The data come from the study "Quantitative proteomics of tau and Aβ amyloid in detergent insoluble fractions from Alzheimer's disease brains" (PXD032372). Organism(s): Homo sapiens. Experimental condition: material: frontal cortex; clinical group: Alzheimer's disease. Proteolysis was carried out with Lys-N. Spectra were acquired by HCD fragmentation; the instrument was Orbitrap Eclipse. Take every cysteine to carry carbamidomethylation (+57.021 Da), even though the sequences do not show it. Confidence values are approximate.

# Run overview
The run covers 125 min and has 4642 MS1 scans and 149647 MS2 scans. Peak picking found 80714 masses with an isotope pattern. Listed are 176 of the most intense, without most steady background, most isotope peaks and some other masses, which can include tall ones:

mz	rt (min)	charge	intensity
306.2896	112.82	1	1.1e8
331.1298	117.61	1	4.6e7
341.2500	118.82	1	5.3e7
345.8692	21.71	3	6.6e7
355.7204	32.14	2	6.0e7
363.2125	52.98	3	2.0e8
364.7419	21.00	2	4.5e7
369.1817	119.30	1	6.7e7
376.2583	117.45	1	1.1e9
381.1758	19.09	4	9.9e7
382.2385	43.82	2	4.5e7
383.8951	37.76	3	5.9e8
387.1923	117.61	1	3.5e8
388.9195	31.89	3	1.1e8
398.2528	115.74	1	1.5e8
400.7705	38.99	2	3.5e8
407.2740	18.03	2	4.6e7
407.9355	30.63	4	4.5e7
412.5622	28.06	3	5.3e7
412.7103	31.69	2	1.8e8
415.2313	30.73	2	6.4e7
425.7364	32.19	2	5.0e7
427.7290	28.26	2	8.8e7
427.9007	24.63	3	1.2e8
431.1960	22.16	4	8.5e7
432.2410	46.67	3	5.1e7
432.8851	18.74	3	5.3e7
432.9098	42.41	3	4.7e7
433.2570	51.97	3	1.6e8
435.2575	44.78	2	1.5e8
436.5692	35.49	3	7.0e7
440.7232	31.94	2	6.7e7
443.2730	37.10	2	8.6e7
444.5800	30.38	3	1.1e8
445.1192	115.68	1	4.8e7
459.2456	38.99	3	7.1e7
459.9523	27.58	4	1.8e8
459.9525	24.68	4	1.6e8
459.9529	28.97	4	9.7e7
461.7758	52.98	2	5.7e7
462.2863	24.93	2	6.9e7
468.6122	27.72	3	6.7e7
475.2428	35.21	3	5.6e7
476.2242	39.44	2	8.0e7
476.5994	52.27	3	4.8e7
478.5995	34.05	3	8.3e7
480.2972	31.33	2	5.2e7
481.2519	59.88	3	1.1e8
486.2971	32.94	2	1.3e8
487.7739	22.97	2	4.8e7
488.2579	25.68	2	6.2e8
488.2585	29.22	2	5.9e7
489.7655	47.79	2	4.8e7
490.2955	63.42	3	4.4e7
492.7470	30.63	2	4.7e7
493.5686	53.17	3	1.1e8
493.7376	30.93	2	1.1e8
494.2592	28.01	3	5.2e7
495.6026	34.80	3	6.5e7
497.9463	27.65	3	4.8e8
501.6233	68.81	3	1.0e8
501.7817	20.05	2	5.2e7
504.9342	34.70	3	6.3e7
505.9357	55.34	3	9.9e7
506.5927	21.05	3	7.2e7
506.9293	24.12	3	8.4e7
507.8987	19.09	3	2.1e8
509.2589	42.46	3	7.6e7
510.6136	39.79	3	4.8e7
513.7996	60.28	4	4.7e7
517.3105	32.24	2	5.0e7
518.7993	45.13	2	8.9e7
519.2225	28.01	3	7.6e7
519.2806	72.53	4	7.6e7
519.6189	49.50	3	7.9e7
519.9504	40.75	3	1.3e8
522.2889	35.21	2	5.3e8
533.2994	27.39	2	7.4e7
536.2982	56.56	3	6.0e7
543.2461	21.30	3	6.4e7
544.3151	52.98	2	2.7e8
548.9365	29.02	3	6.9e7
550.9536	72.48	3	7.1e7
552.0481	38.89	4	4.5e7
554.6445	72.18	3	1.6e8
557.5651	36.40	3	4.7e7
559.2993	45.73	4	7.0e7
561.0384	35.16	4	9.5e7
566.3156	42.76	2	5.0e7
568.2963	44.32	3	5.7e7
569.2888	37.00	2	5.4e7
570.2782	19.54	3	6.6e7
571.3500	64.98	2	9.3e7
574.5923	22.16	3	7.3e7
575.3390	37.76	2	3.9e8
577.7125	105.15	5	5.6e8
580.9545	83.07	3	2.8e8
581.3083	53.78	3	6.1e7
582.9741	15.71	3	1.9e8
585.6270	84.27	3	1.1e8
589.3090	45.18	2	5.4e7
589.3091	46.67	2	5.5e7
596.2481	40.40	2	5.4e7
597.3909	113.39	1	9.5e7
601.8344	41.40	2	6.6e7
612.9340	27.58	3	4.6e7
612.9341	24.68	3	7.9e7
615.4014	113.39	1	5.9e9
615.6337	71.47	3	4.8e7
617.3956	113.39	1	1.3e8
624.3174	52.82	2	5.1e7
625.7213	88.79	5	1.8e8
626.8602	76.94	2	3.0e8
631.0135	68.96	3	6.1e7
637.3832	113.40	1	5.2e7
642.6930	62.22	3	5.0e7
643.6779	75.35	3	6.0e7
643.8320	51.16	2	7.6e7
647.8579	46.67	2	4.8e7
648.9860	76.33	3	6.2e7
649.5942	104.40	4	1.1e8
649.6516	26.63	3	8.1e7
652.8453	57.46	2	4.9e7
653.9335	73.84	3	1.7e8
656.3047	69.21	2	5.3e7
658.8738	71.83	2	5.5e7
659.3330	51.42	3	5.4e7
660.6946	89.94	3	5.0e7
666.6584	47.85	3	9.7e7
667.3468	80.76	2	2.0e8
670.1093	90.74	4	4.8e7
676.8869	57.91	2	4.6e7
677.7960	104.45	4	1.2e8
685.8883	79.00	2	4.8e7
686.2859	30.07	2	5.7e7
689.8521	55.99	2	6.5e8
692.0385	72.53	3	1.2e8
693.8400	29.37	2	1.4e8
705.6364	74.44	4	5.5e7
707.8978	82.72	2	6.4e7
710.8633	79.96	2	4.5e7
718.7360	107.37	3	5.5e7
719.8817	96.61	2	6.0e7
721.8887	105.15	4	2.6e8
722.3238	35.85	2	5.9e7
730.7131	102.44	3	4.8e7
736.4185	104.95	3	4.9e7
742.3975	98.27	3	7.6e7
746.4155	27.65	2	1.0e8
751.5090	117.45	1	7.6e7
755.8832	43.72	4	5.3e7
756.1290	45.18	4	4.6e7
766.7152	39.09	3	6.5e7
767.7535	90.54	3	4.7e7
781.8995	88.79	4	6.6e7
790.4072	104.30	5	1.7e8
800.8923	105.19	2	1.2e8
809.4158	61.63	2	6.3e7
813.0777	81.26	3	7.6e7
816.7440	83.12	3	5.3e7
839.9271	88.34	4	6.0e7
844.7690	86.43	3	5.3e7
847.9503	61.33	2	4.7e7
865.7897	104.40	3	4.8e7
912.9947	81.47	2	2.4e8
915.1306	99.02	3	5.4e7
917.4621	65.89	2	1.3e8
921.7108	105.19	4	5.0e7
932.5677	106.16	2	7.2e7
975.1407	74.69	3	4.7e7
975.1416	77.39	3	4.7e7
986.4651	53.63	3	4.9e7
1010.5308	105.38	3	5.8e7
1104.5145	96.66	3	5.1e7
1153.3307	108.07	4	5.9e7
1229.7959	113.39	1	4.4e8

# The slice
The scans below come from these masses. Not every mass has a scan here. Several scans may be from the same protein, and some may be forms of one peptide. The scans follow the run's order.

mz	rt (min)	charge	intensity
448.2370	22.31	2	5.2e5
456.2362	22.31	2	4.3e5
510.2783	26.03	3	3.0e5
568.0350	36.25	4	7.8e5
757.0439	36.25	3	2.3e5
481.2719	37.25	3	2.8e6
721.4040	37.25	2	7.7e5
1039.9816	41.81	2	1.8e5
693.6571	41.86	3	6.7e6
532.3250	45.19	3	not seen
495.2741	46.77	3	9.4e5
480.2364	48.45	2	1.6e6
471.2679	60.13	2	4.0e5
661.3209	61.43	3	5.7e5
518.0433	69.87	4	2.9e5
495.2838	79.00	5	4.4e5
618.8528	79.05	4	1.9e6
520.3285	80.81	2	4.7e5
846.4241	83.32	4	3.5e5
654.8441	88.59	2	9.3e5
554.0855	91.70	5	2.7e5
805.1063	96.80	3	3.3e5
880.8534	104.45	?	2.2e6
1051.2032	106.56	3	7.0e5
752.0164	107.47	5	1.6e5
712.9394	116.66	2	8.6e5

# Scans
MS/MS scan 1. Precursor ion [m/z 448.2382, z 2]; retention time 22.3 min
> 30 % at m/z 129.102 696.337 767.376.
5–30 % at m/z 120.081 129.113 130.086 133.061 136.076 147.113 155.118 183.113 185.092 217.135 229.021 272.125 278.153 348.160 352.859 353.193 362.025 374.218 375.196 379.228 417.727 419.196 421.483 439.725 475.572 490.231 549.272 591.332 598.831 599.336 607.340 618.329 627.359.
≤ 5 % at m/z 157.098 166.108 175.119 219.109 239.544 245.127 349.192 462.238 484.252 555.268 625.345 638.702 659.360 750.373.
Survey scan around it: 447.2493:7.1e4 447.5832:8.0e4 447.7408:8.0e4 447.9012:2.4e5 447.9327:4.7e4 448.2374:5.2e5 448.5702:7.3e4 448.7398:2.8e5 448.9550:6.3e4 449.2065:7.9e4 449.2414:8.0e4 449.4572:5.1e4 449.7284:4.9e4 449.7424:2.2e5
Proposed sequence: KAFAEAMK
Estimated probability: 99%
Explained peaks: F immonium 120.08, y(1)-H2O 129.10, y(1)-NH3 130.09, y(1) 147.11, b(2)-NH3 183.11, internal AEA 272.13, y(2) 278.15, y(3) 349.19, internal AFAE 419.20, precursor-NH3 2+ 439.73, y(5) 549.27, b(6) 618.33, y(6) 696.34, y(7) 767.38

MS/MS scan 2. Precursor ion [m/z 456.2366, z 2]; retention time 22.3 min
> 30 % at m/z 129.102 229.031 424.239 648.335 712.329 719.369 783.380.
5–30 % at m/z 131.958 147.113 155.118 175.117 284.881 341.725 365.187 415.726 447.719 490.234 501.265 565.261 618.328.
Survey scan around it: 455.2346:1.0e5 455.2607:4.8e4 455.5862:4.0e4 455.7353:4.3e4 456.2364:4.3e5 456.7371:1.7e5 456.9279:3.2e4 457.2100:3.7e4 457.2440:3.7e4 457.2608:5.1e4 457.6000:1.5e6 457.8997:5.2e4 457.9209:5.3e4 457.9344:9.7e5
Relative to scan 1, this peptide measures about 16.00 Da heavier. Recurring here: scan 1's b(6) and y(1). Shifted by that mass: that scan's y(3) to 365.19, y(5) to 565.26, y(6) to 712.33, y(7) to 783.38.
Proposed sequence: KAFAEAM(ox)K
Estimated probability: 99%
Explained peaks: y(1)-H2O 129.10, y(1) 147.11, y(3) 365.19, precursor-CH4SO 2+ 424.24, precursor-NH3 2+ 447.72, y(5)-CH4SO 501.27, y(5) 565.26, b(6) 618.33, y(6)-CH4SO 648.34, y(6) 712.33, y(7) 783.38

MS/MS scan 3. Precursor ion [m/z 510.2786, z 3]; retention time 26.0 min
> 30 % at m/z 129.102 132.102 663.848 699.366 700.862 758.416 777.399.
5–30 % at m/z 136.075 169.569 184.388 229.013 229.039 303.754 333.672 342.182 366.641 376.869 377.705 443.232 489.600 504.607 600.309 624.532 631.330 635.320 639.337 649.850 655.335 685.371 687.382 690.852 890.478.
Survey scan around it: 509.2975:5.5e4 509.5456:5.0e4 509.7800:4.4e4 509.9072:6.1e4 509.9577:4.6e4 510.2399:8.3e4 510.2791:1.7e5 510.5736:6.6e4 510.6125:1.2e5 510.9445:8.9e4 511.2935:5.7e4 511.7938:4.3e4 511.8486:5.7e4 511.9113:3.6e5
Proposed sequence: KNRAETAAQRAEAL
Estimated probability: 90%
Explained peaks: y(1) 132.10, precursor-NH3 3+ 504.61, b(12)-NH3 2+ 655.34, b(12) 2+ 663.85, y(6) 687.38, b(13)-NH3 2+ 690.85, b(13) 2+ 699.37, y(13) 2+ 700.86, y(7) 758.42

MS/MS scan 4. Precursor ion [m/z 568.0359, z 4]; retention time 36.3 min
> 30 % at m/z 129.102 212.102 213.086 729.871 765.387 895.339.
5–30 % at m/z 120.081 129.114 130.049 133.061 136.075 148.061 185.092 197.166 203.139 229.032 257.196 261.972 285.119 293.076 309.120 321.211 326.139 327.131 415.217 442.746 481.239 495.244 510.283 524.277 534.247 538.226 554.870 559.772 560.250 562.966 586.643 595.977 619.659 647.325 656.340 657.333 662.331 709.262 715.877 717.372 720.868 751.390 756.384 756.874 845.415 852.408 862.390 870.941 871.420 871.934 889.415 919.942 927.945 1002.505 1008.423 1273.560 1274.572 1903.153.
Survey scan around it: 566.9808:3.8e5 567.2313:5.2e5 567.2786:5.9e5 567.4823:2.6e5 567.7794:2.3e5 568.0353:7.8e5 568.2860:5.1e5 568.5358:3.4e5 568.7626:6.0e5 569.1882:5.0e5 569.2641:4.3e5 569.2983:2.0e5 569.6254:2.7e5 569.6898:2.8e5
Proposed sequence: KKPNTVSTSHSGSFAPNNPDLA
Estimated probability: 90%
Explained peaks: F immonium 120.08, b(2) 2+ 129.10, y(2) 203.14, b(2) 257.20, internal NPD 327.13, y(4) 415.22, internal PNNPD 538.23, b(13)-H2O 2+ 647.33, b(13) 2+ 656.34, b(14)-H2O 2+ 720.87, b(14) 2+ 729.87, b(15)-H2O 2+ 756.38, b(15)-NH3 2+ 756.87, b(15) 2+ 765.39, b(17) 2+ 870.94, b(18) 2+ 927.95
Likely co-fragmented peptide: KLWCTYHE/2 at m/z 568.76, with y(1) 148.06, y(2) 285.12, y(5) 709.26, b(6) 852.41, y(6) 895.34, y(7) 1008.42

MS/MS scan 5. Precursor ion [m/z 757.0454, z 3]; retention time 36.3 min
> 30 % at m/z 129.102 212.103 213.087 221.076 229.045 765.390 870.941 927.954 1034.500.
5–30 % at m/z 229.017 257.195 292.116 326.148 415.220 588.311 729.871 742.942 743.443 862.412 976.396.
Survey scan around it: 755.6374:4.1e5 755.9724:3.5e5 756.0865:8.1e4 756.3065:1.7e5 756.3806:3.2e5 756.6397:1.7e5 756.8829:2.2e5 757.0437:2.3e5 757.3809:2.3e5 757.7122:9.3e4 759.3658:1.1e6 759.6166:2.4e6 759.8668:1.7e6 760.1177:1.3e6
Same neutral mass as scan 4, in a different charge state and at about the same time. Shared peaks include scan 4's b(2), b(2) 2+, b(14) 2+, b(15) 2+, b(17) 2+, b(18) 2+ and y(4).
Proposed sequence: KKPNTVSTSHSGSFAPNNPDLA
Estimated probability: 60%
Explained peaks: b(2) 2+ 129.10, internal PN 212.10, internal PD 213.09, b(2) 257.20, internal TSH 326.15, y(4) 415.22, b(14) 2+ 729.87, b(15) 2+ 765.39, b(17)-NH3 2+ 862.41, b(17) 2+ 870.94, b(18) 2+ 927.95

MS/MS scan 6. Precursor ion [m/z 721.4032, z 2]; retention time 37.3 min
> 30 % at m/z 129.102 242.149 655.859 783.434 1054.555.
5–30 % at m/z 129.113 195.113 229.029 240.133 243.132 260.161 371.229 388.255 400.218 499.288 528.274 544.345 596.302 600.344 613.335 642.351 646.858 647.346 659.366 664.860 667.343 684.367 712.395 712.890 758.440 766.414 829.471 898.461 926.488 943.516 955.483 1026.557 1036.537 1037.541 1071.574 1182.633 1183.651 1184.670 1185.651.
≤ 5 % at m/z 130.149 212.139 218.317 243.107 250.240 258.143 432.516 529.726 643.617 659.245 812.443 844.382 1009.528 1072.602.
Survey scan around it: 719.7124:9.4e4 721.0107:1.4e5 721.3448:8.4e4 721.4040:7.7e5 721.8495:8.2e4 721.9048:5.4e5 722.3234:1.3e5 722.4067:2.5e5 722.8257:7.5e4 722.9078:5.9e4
Proposed sequence: KEIQNAVN(deam)GVKQI
Estimated probability: 99%
Explained peaks: b(2)-H2O 240.13, y(2)-H2O 242.15, internal QN 243.11, y(2)-NH3 243.13, b(2) 258.14, y(2) 260.16, b(3) 371.23, y(3) 388.26, internal N(deam)GVK 400.22, b(4) 499.29, y(5) 544.35, b(5)-NH3 596.30, b(5) 613.34, y(6)-NH3 642.35, b(12)-H2O 2+ 646.86, b(12)-NH3 2+ 647.35, b(12) 2+ 655.86, y(6) 659.37, b(6)-NH3 667.34, b(6) 684.37, precursor-H2O 2+ 712.40, precursor-NH3 2+ 712.89, y(7) 758.44, b(7)-NH3 766.41, b(7) 783.43, y(8)-NH3 812.44, y(8) 829.47, b(8) 898.46, y(9)-NH3 926.49, y(9) 943.52, b(9) 955.48, a(10) 1026.56, b(10)-H2O 1036.54, b(10)-NH3 1037.54, b(10) 1054.56, y(10) 1071.57, b(11) 1182.63, y(11) 1184.67

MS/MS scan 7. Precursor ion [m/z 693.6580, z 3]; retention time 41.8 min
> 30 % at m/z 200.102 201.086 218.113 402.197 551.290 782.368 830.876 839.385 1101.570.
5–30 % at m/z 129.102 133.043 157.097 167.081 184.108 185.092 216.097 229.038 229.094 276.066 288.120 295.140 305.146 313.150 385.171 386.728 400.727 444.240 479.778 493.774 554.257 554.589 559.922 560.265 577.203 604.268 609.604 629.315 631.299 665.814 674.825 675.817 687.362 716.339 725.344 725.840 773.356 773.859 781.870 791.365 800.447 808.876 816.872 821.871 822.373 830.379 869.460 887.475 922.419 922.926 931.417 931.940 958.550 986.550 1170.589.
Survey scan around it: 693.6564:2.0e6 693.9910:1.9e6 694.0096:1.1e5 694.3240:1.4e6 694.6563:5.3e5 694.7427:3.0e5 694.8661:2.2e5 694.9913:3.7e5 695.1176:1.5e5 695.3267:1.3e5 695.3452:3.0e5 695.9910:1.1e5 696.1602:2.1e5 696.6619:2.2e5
Proposed sequence: KCREILSVDCSTNNPSQA
Estimated probability: 99%
Explained peaks: C(cam) immonium 133.04, internal PS-CO 157.10, internal PS-H2O 167.08, internal PS 185.09, y(2)-H2O 200.10, y(2)-NH3 201.09, internal TN 216.10, y(2) 218.11, internal NN 229.09, internal DC 276.07, y(3)-NH3 288.12, internal PSQ-H2O 295.14, y(3) 305.15, internal PSQ 313.15, y(4)-NH3 385.17, b(6) 2+ 400.73, y(4) 402.20, b(7) 2+ 444.24, b(8) 2+ 493.77, b(9) 2+ 551.29, b(10) 2+ 631.30, b(11)-H2O 2+ 665.81, b(11) 2+ 674.83, b(5) 687.36, b(12)-H2O 2+ 716.34, b(12) 2+ 725.34, b(12) 2+ iso1 725.84, b(13)-H2O 2+ 773.36, b(13)-NH3 2+ 773.86, b(13) 2+ 782.37, b(6) 800.45, b(14)-H2O 2+ 830.38, b(14)-NH3 2+ 830.88, b(14) 2+ 839.39, b(7)-H2O 869.46, b(7) 887.48, b(16)-H2O 2+ 922.42, b(16)-NH3 2+ 922.93, b(16) 2+ 931.42, a(8) 958.55, b(8) 986.55, b(9) 1101.57

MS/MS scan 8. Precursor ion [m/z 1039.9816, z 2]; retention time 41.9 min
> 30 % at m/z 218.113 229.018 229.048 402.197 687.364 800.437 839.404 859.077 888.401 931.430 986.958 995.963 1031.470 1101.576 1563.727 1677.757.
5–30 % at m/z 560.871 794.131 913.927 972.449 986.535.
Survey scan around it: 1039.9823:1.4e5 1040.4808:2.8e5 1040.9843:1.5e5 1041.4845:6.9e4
Same neutral mass as scan 7, at another charge and at about the same time. Recurring here: that scan's b(5), b(6), b(8), b(9), b(14) 2+, b(16) 2+, y(2) and y(4).
Proposed sequence: KCREILSVDCSTNNPSQA
Estimated probability: 90%
Explained peaks: y(2) 218.11, y(4) 402.20, b(5) 687.36, b(6) 800.44, b(14) 2+ 839.40, b(16) 2+ 931.43, b(8) 986.54, b(17)-NH3 2+ 986.96, precursor-NH3 2+ 1031.47, b(9) 1101.58, b(13) 1563.73, b(14) 1677.76

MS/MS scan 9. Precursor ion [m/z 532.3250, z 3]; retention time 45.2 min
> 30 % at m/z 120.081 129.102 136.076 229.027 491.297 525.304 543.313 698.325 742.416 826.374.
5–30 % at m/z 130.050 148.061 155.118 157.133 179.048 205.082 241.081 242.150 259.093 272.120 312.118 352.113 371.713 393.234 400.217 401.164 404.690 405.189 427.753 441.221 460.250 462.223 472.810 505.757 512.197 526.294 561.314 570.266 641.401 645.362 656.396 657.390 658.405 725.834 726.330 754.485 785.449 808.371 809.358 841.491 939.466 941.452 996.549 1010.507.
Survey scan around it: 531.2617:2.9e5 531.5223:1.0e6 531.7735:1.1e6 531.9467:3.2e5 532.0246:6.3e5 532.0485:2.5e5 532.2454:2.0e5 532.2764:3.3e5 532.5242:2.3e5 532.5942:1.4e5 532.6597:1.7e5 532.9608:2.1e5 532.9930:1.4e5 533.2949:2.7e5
Proposed sequence: KAAGISLIVPGKSPTR
Estimated probability: 90%
Explained peaks: y(7) 2+ 371.71, y(4) 460.25, b(7) 641.40, y(6) 645.36, y(7) 742.42, b(8) 754.49, y(8) 841.49

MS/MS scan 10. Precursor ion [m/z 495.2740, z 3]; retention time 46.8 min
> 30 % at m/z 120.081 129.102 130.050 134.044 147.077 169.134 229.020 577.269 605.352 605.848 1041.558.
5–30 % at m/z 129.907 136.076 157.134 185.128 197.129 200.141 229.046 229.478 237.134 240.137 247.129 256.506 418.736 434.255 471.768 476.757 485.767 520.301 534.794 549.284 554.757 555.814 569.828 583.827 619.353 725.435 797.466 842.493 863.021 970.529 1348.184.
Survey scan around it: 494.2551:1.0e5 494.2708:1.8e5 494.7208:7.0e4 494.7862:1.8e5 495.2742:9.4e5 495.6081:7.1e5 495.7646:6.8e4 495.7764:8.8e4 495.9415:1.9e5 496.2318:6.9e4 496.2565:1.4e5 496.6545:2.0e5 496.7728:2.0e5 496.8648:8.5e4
Proposed sequence: KANQTKEGLPVALD
Estimated probability: 90%
Explained peaks: y(1) 134.04, b(2) 200.14, y(2) 247.13, b(9)-H2O 2+ 476.76, b(9) 2+ 485.77, b(11) 2+ 583.83, b(12) 2+ 619.35, b(9) 970.53

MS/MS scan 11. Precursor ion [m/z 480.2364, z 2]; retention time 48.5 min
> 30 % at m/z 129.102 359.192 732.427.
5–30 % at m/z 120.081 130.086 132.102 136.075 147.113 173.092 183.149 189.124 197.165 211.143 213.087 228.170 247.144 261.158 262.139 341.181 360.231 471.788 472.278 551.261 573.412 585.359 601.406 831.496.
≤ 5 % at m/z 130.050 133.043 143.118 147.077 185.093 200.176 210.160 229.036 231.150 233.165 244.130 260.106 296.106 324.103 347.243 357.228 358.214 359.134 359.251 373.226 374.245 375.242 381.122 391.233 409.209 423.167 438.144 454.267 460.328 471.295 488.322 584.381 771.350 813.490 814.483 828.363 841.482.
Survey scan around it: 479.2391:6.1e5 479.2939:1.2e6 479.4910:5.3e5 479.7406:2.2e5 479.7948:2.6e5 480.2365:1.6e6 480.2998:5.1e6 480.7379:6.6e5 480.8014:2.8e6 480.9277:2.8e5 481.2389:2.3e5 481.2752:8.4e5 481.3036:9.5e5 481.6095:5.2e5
Proposed sequence: KYVCYGGL
Estimated probability: 85%
Not ruled out: KVYCYGGL (prob. 5%)
Explained peaks (first sequence): y(1) 132.10, C(cam) immonium 133.04, Y immonium 136.08, y(2) 189.12, b(3)-H2O 373.23, b(3) 391.23, y(4) 409.21, b(4) 551.26, b(6) 771.35, b(7) 828.36
Likely co-fragmented peptide: KVFLLPDK/2 at m/z 480.30, with y(1) 147.11, b(2) 228.17, y(2) 262.14, y(3) 359.19, y(4) 472.28, b(4) 488.32, y(5) 585.36, b(5) 601.41, y(6) 732.43, b(7) 813.49, y(7) 831.50

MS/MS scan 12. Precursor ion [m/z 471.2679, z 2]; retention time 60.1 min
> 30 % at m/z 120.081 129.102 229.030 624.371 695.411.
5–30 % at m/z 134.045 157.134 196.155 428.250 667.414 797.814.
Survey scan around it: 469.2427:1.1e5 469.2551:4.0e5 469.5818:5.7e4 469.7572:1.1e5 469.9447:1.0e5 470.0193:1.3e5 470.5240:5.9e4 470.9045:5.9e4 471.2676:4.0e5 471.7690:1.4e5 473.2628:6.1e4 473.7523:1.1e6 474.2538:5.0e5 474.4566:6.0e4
Proposed sequence: KEGLPVALD
Estimated probability: 99%
Explained peaks: y(1) 134.05, b(4) 428.25, b(6) 624.37, a(7) 667.41, b(7) 695.41

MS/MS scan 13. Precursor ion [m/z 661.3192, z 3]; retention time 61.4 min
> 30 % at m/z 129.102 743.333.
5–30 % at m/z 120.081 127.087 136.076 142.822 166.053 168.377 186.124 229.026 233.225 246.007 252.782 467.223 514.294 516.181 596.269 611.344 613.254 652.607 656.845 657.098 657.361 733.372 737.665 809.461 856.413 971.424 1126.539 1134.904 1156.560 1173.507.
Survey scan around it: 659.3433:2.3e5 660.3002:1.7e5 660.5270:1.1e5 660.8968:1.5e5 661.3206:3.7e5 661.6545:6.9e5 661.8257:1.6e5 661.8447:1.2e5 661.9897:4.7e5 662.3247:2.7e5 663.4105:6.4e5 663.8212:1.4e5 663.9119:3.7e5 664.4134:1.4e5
Proposed sequence: KTVQGPPTSDDIFEREY
Estimated probability: 90%
Explained peaks: F immonium 120.08, Y immonium 136.08, y(3) 467.22, b(5) 514.29, y(4) 596.27, b(6) 611.34, y(5) 743.33, b(8) 809.46, y(6) 856.41, b(11) 1126.54, y(9) 1173.51

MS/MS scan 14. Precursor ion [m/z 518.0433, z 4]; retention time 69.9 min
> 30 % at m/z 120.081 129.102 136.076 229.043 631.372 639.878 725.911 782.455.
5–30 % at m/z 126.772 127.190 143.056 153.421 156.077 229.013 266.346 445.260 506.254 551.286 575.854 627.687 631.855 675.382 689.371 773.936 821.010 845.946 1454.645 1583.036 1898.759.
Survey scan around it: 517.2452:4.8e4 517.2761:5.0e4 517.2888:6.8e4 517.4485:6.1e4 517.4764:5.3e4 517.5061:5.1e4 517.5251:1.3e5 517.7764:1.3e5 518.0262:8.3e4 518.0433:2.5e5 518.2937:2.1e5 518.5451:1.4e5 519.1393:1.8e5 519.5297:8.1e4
Proposed sequence: KYDVIGDQEHLRLLLRT
Estimated probability: 90%
Explained peaks: Y immonium 136.08, b(4) 506.25, y(9) 2+ 575.85, y(10)-NH3 2+ 631.37, y(10) 2+ 639.88, y(12) 2+ 725.91, y(13)-NH3 2+ 773.94, y(13) 2+ 782.46

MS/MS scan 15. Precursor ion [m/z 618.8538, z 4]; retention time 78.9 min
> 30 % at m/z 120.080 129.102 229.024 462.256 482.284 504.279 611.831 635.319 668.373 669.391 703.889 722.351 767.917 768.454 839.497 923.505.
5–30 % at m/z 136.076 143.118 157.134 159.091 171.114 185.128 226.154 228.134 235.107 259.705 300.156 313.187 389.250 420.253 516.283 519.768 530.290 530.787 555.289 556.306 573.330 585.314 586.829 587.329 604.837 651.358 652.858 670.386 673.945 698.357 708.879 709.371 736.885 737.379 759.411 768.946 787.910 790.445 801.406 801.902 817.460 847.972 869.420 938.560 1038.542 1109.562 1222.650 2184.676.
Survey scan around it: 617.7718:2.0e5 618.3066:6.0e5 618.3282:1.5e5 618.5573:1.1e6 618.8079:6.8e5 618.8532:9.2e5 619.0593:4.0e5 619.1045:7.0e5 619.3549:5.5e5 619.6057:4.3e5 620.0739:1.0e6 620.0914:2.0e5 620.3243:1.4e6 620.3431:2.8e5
Proposed sequence: KINEAIVAVQAIIADPKTDHRLG
Estimated probability: 99%
Explained peaks: internal AI-CO 157.13, y(2)-H2O 171.11, internal AI 185.13, internal PK 226.15, internal IN 228.13, internal IAD 300.16, internal QAI 313.19, b(8) 2+ 420.25, y(8) 2+ 462.26, y(4) 482.28, y(9) 2+ 519.77, y(10) 2+ 555.29, b(5) 556.31, y(22) 4+ 586.83, y(11) 2+ 611.83, y(12) 2+ 668.37, b(6) 669.39, y(6) 698.36, y(13) 2+ 703.89, y(14)-NH3 2+ 759.41, y(14) 2+ 767.92, b(7) 768.45, y(15) 2+ 817.46, b(8) 839.50, y(8) 923.51, b(9) 938.56, y(9) 1038.54, y(10) 1109.56, y(11) 1222.65
Likely co-fragmented peptide: KCSVIRDSLLQDGEFSMDLRT/4 at m/z 618.31, with y(3) 389.25, y(4) 504.28, y(5) 635.32, y(6) 722.35, y(7) 869.42

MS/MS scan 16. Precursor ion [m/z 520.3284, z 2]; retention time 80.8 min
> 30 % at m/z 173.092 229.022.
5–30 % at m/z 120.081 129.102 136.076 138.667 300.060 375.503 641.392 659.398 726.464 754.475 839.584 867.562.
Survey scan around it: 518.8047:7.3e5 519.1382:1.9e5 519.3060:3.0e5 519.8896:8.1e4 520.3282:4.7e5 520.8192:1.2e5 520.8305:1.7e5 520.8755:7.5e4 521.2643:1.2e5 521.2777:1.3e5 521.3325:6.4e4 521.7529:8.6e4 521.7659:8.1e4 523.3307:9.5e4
Proposed sequence: KAAGISLLIPG
Estimated probability: 90%
Explained peaks: y(2) 173.09, b(7) 641.39, b(8) 754.48, b(9) 867.56

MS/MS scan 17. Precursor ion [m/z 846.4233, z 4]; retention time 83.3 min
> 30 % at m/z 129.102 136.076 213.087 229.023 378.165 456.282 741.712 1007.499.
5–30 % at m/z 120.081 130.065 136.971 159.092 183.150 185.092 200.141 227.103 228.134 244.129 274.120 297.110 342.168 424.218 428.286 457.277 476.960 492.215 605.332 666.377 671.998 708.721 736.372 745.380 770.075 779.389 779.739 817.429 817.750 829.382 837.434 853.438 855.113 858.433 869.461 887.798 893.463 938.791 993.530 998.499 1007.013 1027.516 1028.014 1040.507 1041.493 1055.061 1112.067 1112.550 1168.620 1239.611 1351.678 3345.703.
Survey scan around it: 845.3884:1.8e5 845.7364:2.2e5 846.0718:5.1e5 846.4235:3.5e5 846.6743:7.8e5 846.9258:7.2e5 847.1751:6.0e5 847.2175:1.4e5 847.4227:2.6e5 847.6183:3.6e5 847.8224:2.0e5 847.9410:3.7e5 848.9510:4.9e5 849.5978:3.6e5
Proposed sequence: KDLVPDNSKTADNATKNAEPLINLDVNNPDF
Estimated probability: 90%
Explained peaks: F immonium 120.08, b(2)-NH3 227.10, b(2) 244.13, y(3) 378.17, a(4) 428.29, b(4) 456.28, y(4) 492.22, b(21) 3+ 741.71, b(23) 3+ 817.43, b(24) 3+ 855.11, b(25) 3+ 893.46, b(19)-NH3 2+ 998.50, b(19) 2+ 1007.01, y(19)-NH3 2+ 1041.49, b(21) 2+ 1112.07, b(22) 2+ 1168.62

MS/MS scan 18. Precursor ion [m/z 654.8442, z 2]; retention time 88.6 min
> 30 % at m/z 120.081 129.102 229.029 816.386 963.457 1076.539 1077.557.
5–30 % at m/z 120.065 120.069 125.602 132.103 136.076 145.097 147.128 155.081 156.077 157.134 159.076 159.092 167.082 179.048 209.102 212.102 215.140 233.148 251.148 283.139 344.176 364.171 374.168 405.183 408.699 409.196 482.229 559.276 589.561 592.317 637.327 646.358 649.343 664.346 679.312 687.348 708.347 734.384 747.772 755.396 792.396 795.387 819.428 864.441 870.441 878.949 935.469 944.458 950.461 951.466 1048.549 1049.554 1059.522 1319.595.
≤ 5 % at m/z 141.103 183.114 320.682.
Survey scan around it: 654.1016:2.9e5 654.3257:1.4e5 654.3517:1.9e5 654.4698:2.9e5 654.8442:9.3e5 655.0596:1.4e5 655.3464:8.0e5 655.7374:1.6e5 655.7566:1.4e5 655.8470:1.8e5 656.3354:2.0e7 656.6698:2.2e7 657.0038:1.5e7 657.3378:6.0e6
Proposed sequence: KGPEFQEFLLT
Estimated probability: 99%
Explained peaks: y(1) 120.07, F immonium 120.08, internal GP 155.08, y(2)-H2O 215.14, y(2) 233.15, b(6) 2+ 344.18, internal PEF 374.17, b(7) 2+ 408.70, b(8) 2+ 482.23, b(5) 559.28, b(6) 687.35, b(7) 816.39, b(8) 963.46, a(9) 1048.55, a(9) iso1 1049.55, b(9)-NH3 1059.52, b(9) 1076.54

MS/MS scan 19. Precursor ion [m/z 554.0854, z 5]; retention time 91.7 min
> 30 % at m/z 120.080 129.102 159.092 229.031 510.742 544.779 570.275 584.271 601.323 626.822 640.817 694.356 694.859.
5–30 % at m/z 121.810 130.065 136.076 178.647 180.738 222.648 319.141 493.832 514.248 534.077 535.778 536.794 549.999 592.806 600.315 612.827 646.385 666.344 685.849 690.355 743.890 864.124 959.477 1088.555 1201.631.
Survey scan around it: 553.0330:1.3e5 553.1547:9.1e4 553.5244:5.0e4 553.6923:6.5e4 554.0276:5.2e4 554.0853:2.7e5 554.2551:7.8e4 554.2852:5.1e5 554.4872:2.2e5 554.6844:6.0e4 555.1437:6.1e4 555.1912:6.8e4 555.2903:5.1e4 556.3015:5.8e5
Proposed sequence: KDETEFRNFIVWLEDQKIRHY
Estimated probability: 90%
Explained peaks: F immonium 120.08, Y immonium 136.08, W immonium 159.09, y(2) 319.14, b(8) 2+ 510.74, y(8)-H2O 2+ 535.78, y(8) 2+ 544.78, b(9) 2+ 584.27, y(9)-NH3 2+ 592.81, y(9) 2+ 601.32, b(10) 2+ 640.82, y(10)-NH3 2+ 685.85, b(11) 2+ 690.36, y(10) 2+ 694.36, y(10) 2+ iso1 694.86, y(11) 2+ 743.89, y(8) 1088.56, y(9) 1201.63

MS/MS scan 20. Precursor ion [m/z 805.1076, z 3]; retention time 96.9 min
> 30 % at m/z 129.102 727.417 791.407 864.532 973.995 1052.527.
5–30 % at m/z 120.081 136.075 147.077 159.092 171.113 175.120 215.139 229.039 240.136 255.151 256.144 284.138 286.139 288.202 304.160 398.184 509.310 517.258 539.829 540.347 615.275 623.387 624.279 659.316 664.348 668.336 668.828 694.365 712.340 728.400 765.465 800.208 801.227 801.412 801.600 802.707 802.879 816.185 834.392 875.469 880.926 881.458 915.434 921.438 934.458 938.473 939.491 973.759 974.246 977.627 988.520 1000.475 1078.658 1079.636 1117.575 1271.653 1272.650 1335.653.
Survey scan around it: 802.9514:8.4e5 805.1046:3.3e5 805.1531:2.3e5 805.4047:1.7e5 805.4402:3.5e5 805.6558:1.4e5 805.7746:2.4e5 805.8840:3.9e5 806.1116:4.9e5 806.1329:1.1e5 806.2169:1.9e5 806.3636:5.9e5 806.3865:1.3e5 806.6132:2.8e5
Proposed sequence: KQPIGVAAVITPWNFPSAM(ox)ITR
Estimated probability: 99%
Explained peaks: b(2)-H2O 2+ 120.08, W immonium 159.09, y(1) 175.12, b(2)-NH3 240.14, y(5) 2+ 304.16, internal PWN 398.18, internal PIGVAA 509.31, b(11) 2+ 539.83, b(6) 623.39, y(11)-H2O 2+ 659.32, y(11) 2+ 668.34, y(6) 694.37, b(8) 765.47, y(7) 791.41, b(9) 864.53, y(8)-NH3 921.44, y(8) 938.47, y(18) 2+ 974.00, b(10) 977.63, y(9)-CH4SO 988.52, y(9) 1052.53, b(11) 1078.66, y(11)-CH4SO 1271.65, y(11)-CH4SO iso1 1272.65, y(11) 1335.65

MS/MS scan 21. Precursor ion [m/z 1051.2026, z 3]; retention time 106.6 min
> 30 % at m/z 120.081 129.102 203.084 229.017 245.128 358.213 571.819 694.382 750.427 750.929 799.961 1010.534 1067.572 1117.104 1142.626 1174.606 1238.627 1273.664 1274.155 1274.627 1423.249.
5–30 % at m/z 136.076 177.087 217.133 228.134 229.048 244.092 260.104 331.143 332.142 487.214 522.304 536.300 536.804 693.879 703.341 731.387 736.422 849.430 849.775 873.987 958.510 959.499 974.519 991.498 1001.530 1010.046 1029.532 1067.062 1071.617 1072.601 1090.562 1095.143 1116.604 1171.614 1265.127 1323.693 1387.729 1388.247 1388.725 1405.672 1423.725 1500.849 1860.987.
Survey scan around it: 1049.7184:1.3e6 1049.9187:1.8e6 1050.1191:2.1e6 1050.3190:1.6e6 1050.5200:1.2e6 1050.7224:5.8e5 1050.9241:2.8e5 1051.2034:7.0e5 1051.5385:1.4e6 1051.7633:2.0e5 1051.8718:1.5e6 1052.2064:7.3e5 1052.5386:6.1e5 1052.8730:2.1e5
Proposed sequence: KRVSMELGGLAPFIVFDSANVDQAVAGAMAS
Estimated probability: 90%
Explained peaks: F immonium 120.08, y(2) 177.09, internal LGG 228.13, internal GAM 260.10, internal AGAM 331.14, internal PFI 358.21, b(10) 2+ 536.30, b(10) 2+ iso1 536.80, b(11) 2+ 571.82, b(13) 2+ 693.88, b(13) 2+ iso1 694.38, b(6) 731.39, b(14) 2+ 750.43, b(14) 2+ iso1 750.93, b(15) 2+ 799.96, b(9) 958.51, b(18) 2+ 974.52, b(19)-NH3 2+ 1001.53, b(19) 2+ 1010.05, b(20) 2+ 1067.06, b(10) 1071.62, b(21) 2+ 1116.60, b(21) 2+ iso1 1117.10, b(11) 1142.63, b(24)-NH3 2+ 1265.13, b(24) 2+ 1273.66, b(24) 2+ iso1 1274.16, b(17) 1860.99

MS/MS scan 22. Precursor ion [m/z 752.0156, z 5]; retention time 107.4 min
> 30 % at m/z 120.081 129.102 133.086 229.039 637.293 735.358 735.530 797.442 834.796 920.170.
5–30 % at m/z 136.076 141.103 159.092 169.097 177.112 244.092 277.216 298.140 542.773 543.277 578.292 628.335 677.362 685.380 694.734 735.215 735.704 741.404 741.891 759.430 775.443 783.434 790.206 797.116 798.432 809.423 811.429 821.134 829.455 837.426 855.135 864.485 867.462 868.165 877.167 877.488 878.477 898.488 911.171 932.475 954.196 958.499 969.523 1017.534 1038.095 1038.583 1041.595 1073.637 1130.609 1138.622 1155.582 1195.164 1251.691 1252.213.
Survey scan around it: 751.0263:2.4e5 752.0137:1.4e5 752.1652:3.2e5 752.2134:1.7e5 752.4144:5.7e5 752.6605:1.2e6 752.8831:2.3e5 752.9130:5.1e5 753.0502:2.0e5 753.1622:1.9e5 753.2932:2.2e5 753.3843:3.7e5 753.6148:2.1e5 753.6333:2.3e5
Proposed sequence: KHILGFDTGDAVLNEAAQILRLLHIEELRELQT
Estimated probability: 90%
Explained peaks: F immonium 120.08, internal GDA 244.09, b(10) 2+ 542.77, b(10) 2+ iso1 543.28, b(11) 2+ 578.29, y(5)-H2O 628.34, b(14) 2+ 741.40, y(6) 759.43, y(20) 3+ 797.12, y(21) 3+ 834.80, b(18)-NH3 2+ 932.48, b(9) 969.52, y(8) 1017.53, y(17) 2+ 1038.10, y(18) 2+ 1073.64, y(9) 1130.61, b(11) 1155.58, y(20) 2+ 1195.16, y(21) 2+ 1251.69

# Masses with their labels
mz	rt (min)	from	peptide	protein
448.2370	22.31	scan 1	KAFAEAMK	ALDH5A1
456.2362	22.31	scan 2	KAFAEAM(ox)K	ALDH5A1
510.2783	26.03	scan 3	KNRAETAAQRAEAL	RAP1GAP
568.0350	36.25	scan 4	KKPNTVSTSHSGSFAPNNPDLA	RAP1GAP
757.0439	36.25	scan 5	KKPNTVSTSHSGSFAPNNPDLA (uncertain)	RAP1GAP, if the peptide is right
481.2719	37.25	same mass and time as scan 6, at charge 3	KEIQNAVN(deam)GVKQI	CLU
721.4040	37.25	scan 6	KEIQNAVN(deam)GVKQI	CLU
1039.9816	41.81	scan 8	KCREILSVDCSTNNPSQA	CLU
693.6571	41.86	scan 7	KCREILSVDCSTNNPSQA	CLU
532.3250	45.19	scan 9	KAAGISLIVPGKSPTR	RAP1GAP
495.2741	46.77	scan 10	KANQTKEGLPVALD	RTRAF
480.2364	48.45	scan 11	KYVCYGGL	ALDH5A1
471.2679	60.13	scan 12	KEGLPVALD	RTRAF
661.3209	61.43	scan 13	KTVQGPPTSDDIFEREY	OAT
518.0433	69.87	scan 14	KYDVIGDQEHLRLLLRT	RAP1GAP
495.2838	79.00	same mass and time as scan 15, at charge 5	KINEAIVAVQAIIADPKTDHRLG	RTRAF
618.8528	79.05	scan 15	KINEAIVAVQAIIADPKTDHRLG	RTRAF
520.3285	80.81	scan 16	KAAGISLLIPG	a variant or close relative of RAP1GAP
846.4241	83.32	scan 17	KDLVPDNSKTADNATKNAEPLINLDVNNPDF	RTRAF
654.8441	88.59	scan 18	KGPEFQEFLLT	RAP1GAP
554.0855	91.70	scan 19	KDETEFRNFIVWLEDQKIRHY	RTRAF
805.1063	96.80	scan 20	KQPIGVAAVITPWNFPSAM(ox)ITR	ALDH5A1
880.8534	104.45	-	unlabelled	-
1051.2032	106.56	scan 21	KRVSMELGGLAPFIVFDSANVDQAVAGAMAS	ALDH5A1
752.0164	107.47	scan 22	KHILGFDTGDAVLNEAAQILRLLHIEELRELQT	RTRAF
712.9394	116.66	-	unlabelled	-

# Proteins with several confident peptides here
- Scans 1, 2, 11, 20 and 21: 4 peptides of Succinate-semialdehyde dehydrogenase, mitochondrial (ALDH5A1, P51649). These scans cover residues 192-213, 301-331, 358-365 and 528-535 of its 535 residues.
- Scans 3, 4, 9, 14, 16 and 18: 6 peptides of Rap1 GTPase-activating protein 1 (RAP1GAP, P47736) or of its close relatives. Scan 5 may belong here too.
- Scans 6, 7 and 8: 2 peptides of Clusterin (CLU, P10909). These scans cover residues 44-56 and 304-321 of its 449 residues.
- Scans 10, 12, 15, 17, 19 and 22: 6 peptides of RNA transcription, translation and transport factor protein (RTRAF, Q9Y224). These scans cover residues 20-40, 100-130 and 171-240 of its 244 residues.